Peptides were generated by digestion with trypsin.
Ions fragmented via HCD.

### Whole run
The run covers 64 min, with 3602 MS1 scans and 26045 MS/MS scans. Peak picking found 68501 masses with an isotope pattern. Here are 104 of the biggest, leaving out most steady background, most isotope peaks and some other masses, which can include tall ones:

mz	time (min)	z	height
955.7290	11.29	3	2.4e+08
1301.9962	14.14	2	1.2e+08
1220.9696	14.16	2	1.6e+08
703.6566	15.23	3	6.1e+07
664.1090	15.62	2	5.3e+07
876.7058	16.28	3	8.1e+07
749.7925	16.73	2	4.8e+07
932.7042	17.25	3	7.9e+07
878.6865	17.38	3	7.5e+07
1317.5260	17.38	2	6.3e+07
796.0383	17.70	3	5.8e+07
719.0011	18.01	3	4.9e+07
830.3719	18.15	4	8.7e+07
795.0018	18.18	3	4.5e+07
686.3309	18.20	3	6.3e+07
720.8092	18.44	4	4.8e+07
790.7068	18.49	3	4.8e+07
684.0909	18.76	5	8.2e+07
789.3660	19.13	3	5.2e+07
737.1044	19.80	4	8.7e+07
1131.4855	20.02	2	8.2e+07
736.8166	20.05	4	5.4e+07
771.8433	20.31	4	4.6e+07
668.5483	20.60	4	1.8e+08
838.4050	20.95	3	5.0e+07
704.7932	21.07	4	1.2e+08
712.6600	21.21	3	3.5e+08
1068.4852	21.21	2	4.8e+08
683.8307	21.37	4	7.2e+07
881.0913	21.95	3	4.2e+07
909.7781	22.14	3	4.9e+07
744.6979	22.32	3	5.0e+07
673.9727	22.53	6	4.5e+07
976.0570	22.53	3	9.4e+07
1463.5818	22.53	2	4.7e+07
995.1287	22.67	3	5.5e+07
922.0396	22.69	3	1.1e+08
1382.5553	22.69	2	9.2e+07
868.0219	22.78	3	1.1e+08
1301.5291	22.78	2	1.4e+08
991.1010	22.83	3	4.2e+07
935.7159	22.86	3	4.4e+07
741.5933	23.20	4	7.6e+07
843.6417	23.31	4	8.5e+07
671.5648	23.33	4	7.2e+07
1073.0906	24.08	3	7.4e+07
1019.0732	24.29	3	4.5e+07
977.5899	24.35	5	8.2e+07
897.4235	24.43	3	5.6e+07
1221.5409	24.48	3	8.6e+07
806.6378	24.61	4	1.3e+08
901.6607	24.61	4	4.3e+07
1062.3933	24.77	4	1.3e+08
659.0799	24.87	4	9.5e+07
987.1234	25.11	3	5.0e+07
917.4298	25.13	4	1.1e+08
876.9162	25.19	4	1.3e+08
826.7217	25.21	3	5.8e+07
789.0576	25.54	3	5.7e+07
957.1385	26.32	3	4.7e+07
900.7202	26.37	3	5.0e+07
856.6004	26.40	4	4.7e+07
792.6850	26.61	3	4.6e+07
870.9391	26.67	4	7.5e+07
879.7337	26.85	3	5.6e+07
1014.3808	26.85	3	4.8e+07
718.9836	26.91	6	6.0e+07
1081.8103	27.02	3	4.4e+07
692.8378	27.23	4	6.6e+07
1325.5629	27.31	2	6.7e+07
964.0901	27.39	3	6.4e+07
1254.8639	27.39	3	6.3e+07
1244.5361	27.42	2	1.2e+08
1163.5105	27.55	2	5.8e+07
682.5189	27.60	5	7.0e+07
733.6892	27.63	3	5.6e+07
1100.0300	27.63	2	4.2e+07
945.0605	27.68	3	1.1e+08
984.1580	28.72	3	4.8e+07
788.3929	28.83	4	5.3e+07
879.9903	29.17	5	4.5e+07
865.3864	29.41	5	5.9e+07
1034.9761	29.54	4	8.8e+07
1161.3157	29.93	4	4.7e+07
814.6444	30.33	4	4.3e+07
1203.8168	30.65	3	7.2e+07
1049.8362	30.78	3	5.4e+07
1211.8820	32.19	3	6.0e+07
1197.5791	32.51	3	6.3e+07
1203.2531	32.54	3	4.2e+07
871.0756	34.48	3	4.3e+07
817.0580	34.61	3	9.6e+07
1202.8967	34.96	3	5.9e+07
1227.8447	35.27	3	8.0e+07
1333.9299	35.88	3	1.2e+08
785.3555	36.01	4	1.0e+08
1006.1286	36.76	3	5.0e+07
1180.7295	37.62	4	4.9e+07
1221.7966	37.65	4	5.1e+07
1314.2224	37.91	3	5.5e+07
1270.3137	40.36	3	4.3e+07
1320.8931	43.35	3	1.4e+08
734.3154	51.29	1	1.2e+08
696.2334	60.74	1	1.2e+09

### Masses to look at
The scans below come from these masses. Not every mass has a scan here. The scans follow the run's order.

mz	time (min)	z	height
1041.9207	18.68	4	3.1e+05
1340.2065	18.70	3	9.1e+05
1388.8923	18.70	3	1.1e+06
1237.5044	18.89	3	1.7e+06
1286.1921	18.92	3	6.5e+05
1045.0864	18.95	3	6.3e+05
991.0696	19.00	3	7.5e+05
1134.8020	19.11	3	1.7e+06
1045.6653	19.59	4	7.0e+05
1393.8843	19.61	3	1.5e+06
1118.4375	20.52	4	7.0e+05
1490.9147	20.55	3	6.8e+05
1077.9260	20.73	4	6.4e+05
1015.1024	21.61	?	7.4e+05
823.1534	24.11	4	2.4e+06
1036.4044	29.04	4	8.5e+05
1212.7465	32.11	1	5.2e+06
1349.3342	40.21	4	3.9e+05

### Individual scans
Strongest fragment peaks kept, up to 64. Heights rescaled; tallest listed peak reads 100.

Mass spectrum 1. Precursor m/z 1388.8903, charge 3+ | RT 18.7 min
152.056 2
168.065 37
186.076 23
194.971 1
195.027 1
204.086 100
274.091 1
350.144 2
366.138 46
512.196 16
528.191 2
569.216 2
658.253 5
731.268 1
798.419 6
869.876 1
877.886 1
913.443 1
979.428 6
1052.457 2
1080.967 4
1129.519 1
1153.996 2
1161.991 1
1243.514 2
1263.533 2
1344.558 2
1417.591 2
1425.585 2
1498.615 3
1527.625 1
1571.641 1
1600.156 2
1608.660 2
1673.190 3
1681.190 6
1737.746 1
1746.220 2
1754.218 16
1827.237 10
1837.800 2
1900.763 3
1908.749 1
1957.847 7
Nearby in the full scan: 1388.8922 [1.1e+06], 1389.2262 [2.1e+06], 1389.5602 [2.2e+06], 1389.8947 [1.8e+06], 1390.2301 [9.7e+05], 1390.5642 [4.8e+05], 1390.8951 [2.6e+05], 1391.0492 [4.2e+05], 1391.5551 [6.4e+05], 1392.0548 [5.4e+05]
Fragment matches: 798.419 -> y7+ | 913.443 -> y8+ | 1129.519 -> y10+ | 168.065 -> ox HexNAc-2H2O | 186.076 -> ox HexNAc-H2O | 204.086 -> ox HexNAc | 274.091 -> ox NeuAc-H2O | 366.138 -> ox HexHexNAc | 512.196 -> ox HexHexNAcFuc | 528.191 -> ox Hex2HexNAc | 877.886 -> Y0++ | 979.428 -> Y1++ | 1052.457 -> Y1+Fuc++ | 1080.967 -> Y2++ | 1153.996 -> Y2+Fuc++ | 1161.991 -> Y3++ | 1957.847 -> Y1+
Leading candidate: GYYNQSEDGSHTLQR with an N-glycan of about 2409 Da, composition not settled, taking the precursor as the M+1 isotope peak (confidence 0.90)

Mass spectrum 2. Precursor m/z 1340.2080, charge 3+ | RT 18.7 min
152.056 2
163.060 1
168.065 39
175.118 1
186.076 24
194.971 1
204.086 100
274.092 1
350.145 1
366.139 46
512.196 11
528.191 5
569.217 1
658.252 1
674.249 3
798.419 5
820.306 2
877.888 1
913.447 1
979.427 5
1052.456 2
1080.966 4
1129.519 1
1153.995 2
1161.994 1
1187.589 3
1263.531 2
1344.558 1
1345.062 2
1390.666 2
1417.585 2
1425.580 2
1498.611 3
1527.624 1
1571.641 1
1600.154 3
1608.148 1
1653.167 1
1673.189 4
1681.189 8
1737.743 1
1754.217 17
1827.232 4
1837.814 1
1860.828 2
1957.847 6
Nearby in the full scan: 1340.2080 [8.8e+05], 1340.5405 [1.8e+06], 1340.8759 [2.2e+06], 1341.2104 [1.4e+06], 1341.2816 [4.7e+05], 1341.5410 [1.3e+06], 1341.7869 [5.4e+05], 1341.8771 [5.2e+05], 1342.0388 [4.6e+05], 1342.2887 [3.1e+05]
Fragment matches: 175.118 -> y1+ | 798.419 -> y7+ | 913.447 -> y8+ | 1129.519 -> y10+ | 168.065 -> ox HexNAc-2H2O | 186.076 -> ox HexNAc-H2O | 204.086 -> ox HexNAc | 366.139 -> ox HexHexNAc | 512.196 -> ox HexHexNAcFuc | 528.191 -> ox Hex2HexNAc | 877.888 -> Y0++ | 979.427 -> Y1++ | 1052.456 -> Y1+Fuc++ | 1080.966 -> Y2++ | 1153.995 -> Y2+Fuc++ | 1161.994 -> Y3++ | 1957.847 -> Y1+
Leading candidate: GYYNQSEDGSHTLQR, glycosylated (about 2264 Da of glycan, composition uncertain) (confidence 0.90)

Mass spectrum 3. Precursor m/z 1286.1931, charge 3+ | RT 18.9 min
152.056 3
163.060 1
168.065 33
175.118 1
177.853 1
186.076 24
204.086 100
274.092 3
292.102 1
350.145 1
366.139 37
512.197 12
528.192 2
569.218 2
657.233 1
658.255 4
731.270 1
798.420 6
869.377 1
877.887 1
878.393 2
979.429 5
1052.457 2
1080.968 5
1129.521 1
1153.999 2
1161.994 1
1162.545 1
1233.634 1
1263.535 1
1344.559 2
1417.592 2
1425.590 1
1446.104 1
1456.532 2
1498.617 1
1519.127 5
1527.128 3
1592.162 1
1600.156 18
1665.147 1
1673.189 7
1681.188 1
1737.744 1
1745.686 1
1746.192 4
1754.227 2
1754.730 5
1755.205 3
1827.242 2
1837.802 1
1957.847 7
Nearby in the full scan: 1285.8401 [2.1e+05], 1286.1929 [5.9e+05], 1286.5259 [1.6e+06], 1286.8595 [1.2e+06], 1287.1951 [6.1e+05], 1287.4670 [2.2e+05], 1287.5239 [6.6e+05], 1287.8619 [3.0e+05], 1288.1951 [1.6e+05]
Fragment matches: 175.118 -> y1+ | 798.420 -> y7+ | 1129.521 -> y10+ | 168.065 -> ox HexNAc-2H2O | 186.076 -> ox HexNAc-H2O | 204.086 -> ox HexNAc | 274.092 -> ox NeuAc-H2O | 292.102 -> ox NeuAc | 366.139 -> ox HexHexNAc | 512.197 -> ox HexHexNAcFuc | 528.192 -> ox Hex2HexNAc | 657.233 -> ox HexHexNAcNeuAc | 877.887 -> Y0++ | 979.429 -> Y1++ | 1052.457 -> Y1+Fuc++ | 1080.968 -> Y2++ | 1153.999 -> Y2+Fuc++ | 1161.994 -> Y3++ | 1957.847 -> Y1+ | 878.393 -> Y0++ isotope
Leading candidate: GYYN(HexNAc5Hex4Fuc1NeuAc1)QSEDGSHTLQR with an M+1 precursor (confidence 0.90)

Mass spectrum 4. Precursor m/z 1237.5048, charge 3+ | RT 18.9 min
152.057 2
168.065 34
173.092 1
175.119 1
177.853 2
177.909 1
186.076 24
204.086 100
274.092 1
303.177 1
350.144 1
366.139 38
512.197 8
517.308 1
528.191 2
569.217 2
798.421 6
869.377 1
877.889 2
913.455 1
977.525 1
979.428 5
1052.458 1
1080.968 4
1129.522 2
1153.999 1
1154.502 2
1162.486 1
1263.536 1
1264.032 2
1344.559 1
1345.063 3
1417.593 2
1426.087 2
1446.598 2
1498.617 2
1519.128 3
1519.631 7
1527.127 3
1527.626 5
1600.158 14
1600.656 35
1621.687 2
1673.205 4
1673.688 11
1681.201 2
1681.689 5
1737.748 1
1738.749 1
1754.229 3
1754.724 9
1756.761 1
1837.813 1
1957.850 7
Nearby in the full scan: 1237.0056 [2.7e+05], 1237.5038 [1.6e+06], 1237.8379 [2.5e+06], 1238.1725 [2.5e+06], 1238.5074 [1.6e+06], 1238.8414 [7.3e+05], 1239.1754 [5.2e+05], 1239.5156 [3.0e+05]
Fragment matches: 175.119 -> y1+ | 303.177 -> y2+ | 517.308 -> y4+ | 798.421 -> y7+ | 913.455 -> y8+ | 1129.522 -> y10+ | 168.065 -> ox HexNAc-2H2O | 186.076 -> ox HexNAc-H2O | 204.086 -> ox HexNAc | 366.139 -> ox HexHexNAc | 512.197 -> ox HexHexNAcFuc | 528.191 -> ox Hex2HexNAc | 877.889 -> Y0++ | 979.428 -> Y1++ | 1052.458 -> Y1+Fuc++ | 1080.968 -> Y2++ | 1153.999 -> Y2+Fuc++ | 1957.850 -> Y1+ | 1154.502 -> Y2+Fuc++ isotope
Leading candidate: GYYNQSEDGSHTLQR with an N-glycan of about 1956 Da, composition not settled (confidence 0.90)

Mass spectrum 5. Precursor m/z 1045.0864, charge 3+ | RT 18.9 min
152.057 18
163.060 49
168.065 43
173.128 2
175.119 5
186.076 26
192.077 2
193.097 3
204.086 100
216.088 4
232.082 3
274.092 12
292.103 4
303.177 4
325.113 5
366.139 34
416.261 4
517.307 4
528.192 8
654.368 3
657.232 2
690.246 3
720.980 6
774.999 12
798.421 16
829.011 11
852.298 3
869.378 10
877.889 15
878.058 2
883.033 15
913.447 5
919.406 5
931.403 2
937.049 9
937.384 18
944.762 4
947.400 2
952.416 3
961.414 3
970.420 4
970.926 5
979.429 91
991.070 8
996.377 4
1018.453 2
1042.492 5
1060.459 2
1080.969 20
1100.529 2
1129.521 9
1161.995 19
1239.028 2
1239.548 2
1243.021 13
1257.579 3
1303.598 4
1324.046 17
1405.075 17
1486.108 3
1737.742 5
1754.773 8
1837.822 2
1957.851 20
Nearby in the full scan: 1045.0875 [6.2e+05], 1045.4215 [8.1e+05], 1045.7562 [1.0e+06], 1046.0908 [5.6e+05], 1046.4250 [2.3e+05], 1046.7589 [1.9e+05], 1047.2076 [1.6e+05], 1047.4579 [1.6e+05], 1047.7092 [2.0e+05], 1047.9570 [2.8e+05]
Fragment matches: 175.119 -> y1+ | 303.177 -> y2+ | 416.261 -> y3+ | 517.307 -> y4+ | 654.368 -> y5+ | 798.421 -> y7+ | 913.447 -> y8+ | 1042.492 -> y9+ | 1129.521 -> y10+ | 1257.579 -> y11+ | 996.377 -> b9-H2O+ | 193.097 -> a2+ | 168.065 -> ox HexNAc-2H2O | 186.076 -> ox HexNAc-H2O | 204.086 -> ox HexNAc | 366.139 -> ox HexHexNAc | 528.192 -> ox Hex2HexNAc | 720.980 -> Y2+++ | 774.999 -> Y3+++ | 829.011 -> Y4+++ | 877.889 -> Y0++ | 883.033 -> Y5+++ | 979.429 -> Y1++ | 1080.969 -> Y2++ | 1161.995 -> Y3++ | 1243.021 -> Y4++ | 1324.046 -> Y5++ | 1754.773 -> Y0+ | 1957.851 -> Y1+
Leading candidate: GYYNQSEDGSHTLQR, glycosylated (about 1378 Da of glycan, composition uncertain) (confidence 0.90)

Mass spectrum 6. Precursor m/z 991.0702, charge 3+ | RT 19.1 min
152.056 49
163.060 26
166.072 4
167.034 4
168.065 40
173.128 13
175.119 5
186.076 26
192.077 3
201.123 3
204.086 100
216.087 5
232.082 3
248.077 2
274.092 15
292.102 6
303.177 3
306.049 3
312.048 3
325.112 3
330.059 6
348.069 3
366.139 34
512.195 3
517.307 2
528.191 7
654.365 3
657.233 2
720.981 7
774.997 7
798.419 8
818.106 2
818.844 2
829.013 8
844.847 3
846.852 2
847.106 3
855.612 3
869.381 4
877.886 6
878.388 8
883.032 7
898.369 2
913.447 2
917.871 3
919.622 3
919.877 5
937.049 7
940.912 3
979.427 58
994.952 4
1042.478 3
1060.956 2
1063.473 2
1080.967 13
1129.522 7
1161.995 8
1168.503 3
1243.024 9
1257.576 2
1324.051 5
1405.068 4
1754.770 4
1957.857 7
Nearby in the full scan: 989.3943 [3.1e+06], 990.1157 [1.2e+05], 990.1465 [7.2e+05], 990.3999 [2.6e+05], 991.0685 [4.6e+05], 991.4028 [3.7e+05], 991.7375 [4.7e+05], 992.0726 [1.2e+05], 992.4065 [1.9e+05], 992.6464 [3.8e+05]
Fragment matches: 175.119 -> y1+ | 303.177 -> y2+ | 517.307 -> y4+ | 654.365 -> y5+ | 798.419 -> y7+ | 913.447 -> y8+ | 1042.478 -> y9+ | 1129.522 -> y10+ | 1257.576 -> y11+ | 168.065 -> ox HexNAc-2H2O | 186.076 -> ox HexNAc-H2O | 204.086 -> ox HexNAc | 366.139 -> ox HexHexNAc | 528.191 -> ox Hex2HexNAc | 720.981 -> Y2+++ | 774.997 -> Y3+++ | 829.013 -> Y4+++ | 877.886 -> Y0++ | 883.032 -> Y5+++ | 979.427 -> Y1++ | 1080.967 -> Y2++ | 1161.995 -> Y3++ | 1243.024 -> Y4++ | 1324.051 -> Y5++ | 1754.770 -> Y0+ | 1957.857 -> Y1+ | 878.388 -> Y0++ isotope
Leading candidate: GYYNQSEDGSHTLQR plus an N-glycan near 1216 Da; its composition is open (confidence 0.90)

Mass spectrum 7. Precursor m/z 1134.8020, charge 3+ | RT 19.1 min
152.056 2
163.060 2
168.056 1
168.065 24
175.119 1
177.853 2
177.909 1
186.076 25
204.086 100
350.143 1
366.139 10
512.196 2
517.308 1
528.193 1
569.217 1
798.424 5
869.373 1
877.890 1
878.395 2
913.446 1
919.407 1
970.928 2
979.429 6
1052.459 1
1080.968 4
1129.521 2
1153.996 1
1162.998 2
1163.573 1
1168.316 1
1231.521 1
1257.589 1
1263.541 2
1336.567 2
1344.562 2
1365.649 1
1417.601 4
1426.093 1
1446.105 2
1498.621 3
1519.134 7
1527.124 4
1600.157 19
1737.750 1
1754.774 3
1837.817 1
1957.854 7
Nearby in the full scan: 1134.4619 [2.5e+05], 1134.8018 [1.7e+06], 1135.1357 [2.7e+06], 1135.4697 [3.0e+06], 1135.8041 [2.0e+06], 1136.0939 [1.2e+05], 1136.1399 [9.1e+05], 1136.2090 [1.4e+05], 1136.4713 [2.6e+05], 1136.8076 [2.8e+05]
Fragment matches: 175.119 -> y1+ | 517.308 -> y4+ | 798.424 -> y7+ | 913.446 -> y8+ | 1129.521 -> y10+ | 1257.589 -> y11+ | 168.065 -> ox HexNAc-2H2O | 186.076 -> ox HexNAc-H2O | 204.086 -> ox HexNAc | 366.139 -> ox HexHexNAc | 512.196 -> ox HexHexNAcFuc | 528.193 -> ox Hex2HexNAc | 877.890 -> Y0++ | 979.429 -> Y1++ | 1052.459 -> Y1+Fuc++ | 1080.968 -> Y2++ | 1153.996 -> Y2+Fuc++ | 1754.774 -> Y0+ | 1957.854 -> Y1+ | 878.395 -> Y0++ isotope
Leading candidate: GYYN(HexNAc5Hex3Fuc1)QSEDGSHTLQR (confidence 0.90)

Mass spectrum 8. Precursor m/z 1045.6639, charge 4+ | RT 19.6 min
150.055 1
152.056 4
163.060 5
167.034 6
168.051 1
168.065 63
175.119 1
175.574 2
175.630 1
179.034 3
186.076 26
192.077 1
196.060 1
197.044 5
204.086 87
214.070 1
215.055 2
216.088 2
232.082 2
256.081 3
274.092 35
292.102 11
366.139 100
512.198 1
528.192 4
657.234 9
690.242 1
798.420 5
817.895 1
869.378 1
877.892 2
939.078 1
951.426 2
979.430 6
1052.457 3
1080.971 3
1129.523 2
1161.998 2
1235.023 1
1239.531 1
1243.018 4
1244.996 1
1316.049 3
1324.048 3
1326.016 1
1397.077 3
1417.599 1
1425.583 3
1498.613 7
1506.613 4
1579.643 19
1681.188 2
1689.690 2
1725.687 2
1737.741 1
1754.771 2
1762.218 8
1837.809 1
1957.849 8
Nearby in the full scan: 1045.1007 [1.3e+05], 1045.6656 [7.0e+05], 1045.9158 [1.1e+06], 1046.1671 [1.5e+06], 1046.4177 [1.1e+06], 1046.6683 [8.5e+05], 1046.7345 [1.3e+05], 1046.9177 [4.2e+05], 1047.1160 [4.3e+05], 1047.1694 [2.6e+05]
Fragment matches: 175.119 -> y1+ | 798.420 -> y7+ | 1129.523 -> y10+ | 168.065 -> ox HexNAc-2H2O | 186.076 -> ox HexNAc-H2O | 204.086 -> ox HexNAc | 274.092 -> ox NeuAc-H2O | 292.102 -> ox NeuAc | 366.139 -> ox HexHexNAc | 512.198 -> ox HexHexNAcFuc | 528.192 -> ox Hex2HexNAc | 657.234 -> ox HexHexNAcNeuAc | 877.892 -> Y0++ | 979.430 -> Y1++ | 1052.457 -> Y1+Fuc++ | 1080.971 -> Y2++ | 1161.998 -> Y3++ | 1243.018 -> Y4++ | 1324.048 -> Y5++ | 1754.771 -> Y0+ | 1957.849 -> Y1+
Leading candidate: GYYN(HexNAc5Hex6Fuc1NeuAc1)QSEDGSHTLQR (confidence 0.90)

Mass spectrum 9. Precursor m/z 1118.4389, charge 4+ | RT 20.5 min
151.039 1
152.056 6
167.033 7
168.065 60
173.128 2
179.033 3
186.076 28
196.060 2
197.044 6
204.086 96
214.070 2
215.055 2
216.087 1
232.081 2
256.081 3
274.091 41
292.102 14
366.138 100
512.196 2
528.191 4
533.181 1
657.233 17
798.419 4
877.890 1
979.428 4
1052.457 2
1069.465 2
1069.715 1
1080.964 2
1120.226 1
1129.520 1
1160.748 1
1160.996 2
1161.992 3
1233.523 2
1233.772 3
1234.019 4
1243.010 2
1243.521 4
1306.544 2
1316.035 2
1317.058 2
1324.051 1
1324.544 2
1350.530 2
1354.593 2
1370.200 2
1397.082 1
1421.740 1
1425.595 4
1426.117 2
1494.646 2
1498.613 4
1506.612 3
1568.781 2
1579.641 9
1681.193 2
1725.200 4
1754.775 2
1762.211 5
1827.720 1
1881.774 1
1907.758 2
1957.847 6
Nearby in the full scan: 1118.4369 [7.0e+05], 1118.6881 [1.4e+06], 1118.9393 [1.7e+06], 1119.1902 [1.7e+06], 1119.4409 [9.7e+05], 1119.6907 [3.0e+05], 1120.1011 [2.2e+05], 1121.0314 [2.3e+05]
Fragment matches: none made
Leading candidate: unidentified

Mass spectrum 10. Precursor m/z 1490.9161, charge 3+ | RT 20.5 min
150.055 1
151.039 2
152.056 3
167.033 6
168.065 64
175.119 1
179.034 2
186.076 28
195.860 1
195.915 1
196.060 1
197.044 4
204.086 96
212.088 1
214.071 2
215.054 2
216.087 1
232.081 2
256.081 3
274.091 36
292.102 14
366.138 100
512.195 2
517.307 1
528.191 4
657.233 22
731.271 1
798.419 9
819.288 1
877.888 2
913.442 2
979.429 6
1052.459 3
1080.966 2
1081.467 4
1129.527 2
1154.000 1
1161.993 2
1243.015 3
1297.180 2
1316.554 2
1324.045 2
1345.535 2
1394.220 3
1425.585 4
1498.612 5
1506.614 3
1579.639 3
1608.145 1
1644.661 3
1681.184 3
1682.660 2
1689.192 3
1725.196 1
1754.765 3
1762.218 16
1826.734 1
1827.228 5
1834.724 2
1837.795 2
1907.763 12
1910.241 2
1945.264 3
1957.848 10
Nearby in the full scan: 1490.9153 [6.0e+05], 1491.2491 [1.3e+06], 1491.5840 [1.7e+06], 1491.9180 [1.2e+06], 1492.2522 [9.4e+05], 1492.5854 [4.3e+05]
Fragment matches: 175.119 -> y1+ | 517.307 -> y4+ | 798.419 -> y7+ | 913.442 -> y8+ | 1129.527 -> y10+ | 168.065 -> ox HexNAc-2H2O | 186.076 -> ox HexNAc-H2O | 204.086 -> ox HexNAc | 274.091 -> ox NeuAc-H2O | 292.102 -> ox NeuAc | 366.138 -> ox HexHexNAc | 512.195 -> ox HexHexNAcFuc | 528.191 -> ox Hex2HexNAc | 657.233 -> ox HexHexNAcNeuAc | 877.888 -> Y0++ | 979.429 -> Y1++ | 1052.459 -> Y1+Fuc++ | 1080.966 -> Y2++ | 1154.000 -> Y2+Fuc++ | 1161.993 -> Y3++ | 1243.015 -> Y4++ | 1324.045 -> Y5++ | 1754.765 -> Y0+ | 1957.848 -> Y1+ | 1081.467 -> Y2++ isotope
Leading candidate: GYYN(HexNAc5Hex6Fuc1NeuAc2)QSEDGSHTLQR (confidence 0.90)

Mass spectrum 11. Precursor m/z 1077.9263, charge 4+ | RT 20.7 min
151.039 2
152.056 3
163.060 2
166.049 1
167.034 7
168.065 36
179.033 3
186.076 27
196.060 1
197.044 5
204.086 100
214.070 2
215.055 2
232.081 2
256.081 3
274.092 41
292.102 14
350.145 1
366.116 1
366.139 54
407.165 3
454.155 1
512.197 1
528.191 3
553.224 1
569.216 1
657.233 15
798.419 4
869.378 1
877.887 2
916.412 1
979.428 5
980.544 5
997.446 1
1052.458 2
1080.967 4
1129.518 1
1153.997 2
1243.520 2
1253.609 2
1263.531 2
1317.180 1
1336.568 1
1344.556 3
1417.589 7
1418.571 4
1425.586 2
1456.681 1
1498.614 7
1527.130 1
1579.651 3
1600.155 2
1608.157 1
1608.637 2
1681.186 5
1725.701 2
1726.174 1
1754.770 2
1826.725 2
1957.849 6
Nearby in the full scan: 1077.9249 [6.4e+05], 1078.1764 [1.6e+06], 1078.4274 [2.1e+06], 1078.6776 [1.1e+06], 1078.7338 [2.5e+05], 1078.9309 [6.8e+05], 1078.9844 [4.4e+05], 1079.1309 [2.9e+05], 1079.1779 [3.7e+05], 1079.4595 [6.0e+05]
Fragment matches: none made
Leading candidate: none found

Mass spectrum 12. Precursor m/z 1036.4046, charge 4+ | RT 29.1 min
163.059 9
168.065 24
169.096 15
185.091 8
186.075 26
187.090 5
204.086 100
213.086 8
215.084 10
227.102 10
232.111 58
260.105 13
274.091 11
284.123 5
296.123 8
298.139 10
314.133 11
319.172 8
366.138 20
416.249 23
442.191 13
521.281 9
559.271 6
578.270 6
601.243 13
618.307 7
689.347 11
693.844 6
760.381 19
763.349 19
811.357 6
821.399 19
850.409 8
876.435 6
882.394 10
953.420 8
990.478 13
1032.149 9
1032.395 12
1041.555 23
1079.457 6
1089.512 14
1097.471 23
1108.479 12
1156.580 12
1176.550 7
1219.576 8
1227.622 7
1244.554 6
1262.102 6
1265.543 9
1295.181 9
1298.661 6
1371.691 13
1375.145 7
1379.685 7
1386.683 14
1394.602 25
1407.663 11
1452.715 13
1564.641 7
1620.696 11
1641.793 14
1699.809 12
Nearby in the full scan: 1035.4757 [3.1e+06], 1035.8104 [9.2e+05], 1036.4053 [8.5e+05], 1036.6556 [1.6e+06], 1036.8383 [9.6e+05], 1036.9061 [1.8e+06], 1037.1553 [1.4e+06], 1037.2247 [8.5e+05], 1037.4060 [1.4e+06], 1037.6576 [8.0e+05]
Fragment matches: 319.172 -> y3+ | 578.270 -> y5+ | 763.349 -> y7+ | 876.435 -> y8+ | 990.478 -> y9+ | 1265.543 -> y11+ | 1564.641 -> y14+ | 1295.181 -> y34+++ | 260.105 -> b2+ | 232.111 -> a2+ | 1032.149 -> prec-NH3++++ | 1032.395 -> prec-NH3++++ isotope
Leading candidate: C(cam)VDGQC(cam)IC(cam)HEGFTGLDC(cam)GQHSC(cam)PSDC(cam)N(deam)NLGQC(cam)VSGR (confidence 0.55)

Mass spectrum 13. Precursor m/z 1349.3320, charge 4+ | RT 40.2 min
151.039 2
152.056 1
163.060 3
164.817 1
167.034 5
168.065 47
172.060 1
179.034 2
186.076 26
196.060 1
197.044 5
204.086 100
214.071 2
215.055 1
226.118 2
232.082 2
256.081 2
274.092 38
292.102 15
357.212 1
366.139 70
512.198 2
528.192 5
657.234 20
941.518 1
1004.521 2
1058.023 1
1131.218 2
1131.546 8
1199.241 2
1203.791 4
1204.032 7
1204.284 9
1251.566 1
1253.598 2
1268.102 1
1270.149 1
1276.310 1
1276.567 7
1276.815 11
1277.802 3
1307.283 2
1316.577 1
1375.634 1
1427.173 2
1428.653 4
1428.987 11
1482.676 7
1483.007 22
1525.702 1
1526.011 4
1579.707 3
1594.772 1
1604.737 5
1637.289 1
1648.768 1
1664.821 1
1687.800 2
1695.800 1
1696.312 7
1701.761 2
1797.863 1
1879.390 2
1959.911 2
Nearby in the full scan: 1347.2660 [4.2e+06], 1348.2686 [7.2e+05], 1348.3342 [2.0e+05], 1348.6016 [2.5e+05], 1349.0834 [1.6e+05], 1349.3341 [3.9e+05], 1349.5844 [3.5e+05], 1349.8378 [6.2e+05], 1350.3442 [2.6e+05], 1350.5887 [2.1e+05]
Fragment matches: none made
Leading candidate: no reliable match

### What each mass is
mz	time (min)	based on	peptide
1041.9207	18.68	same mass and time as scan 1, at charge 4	GYYNQSEDGSHTLQR, glycosylated (about 2409 Da of glycan, composition uncertain), taking the precursor as the M+1 isotope peak
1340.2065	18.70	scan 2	GYYNQSEDGSHTLQR carrying about 2264 Da of N-glycan of unsettled composition
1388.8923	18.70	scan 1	GYYNQSEDGSHTLQR, glycosylated (about 2409 Da of glycan, composition uncertain), taking the precursor as the M+1 isotope peak
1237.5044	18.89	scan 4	GYYNQSEDGSHTLQR plus an N-glycan near 1956 Da; its composition is open
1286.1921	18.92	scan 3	GYYN(HexNAc5Hex4Fuc1NeuAc1)QSEDGSHTLQR with an M+1 precursor
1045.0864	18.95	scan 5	GYYNQSEDGSHTLQR carrying about 1378 Da of N-glycan of unsettled composition
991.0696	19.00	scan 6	GYYNQSEDGSHTLQR plus an N-glycan near 1216 Da; its composition is open
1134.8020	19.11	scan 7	GYYN(HexNAc5Hex3Fuc1)QSEDGSHTLQR
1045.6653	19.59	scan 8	GYYN(HexNAc5Hex6Fuc1NeuAc1)QSEDGSHTLQR
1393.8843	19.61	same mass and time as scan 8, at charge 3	GYYN(HexNAc5Hex6Fuc1NeuAc1)QSEDGSHTLQR
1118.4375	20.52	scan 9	no label
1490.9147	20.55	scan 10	GYYN(HexNAc5Hex6Fuc1NeuAc2)QSEDGSHTLQR
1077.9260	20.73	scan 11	no label
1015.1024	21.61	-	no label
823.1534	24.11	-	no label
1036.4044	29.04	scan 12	C(cam)VDGQC(cam)IC(cam)HEGFTGLDC(cam)GQHSC(cam)PSDC(cam)N(deam)NLGQC(cam)VSGR (uncertain)
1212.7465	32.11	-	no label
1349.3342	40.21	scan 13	no label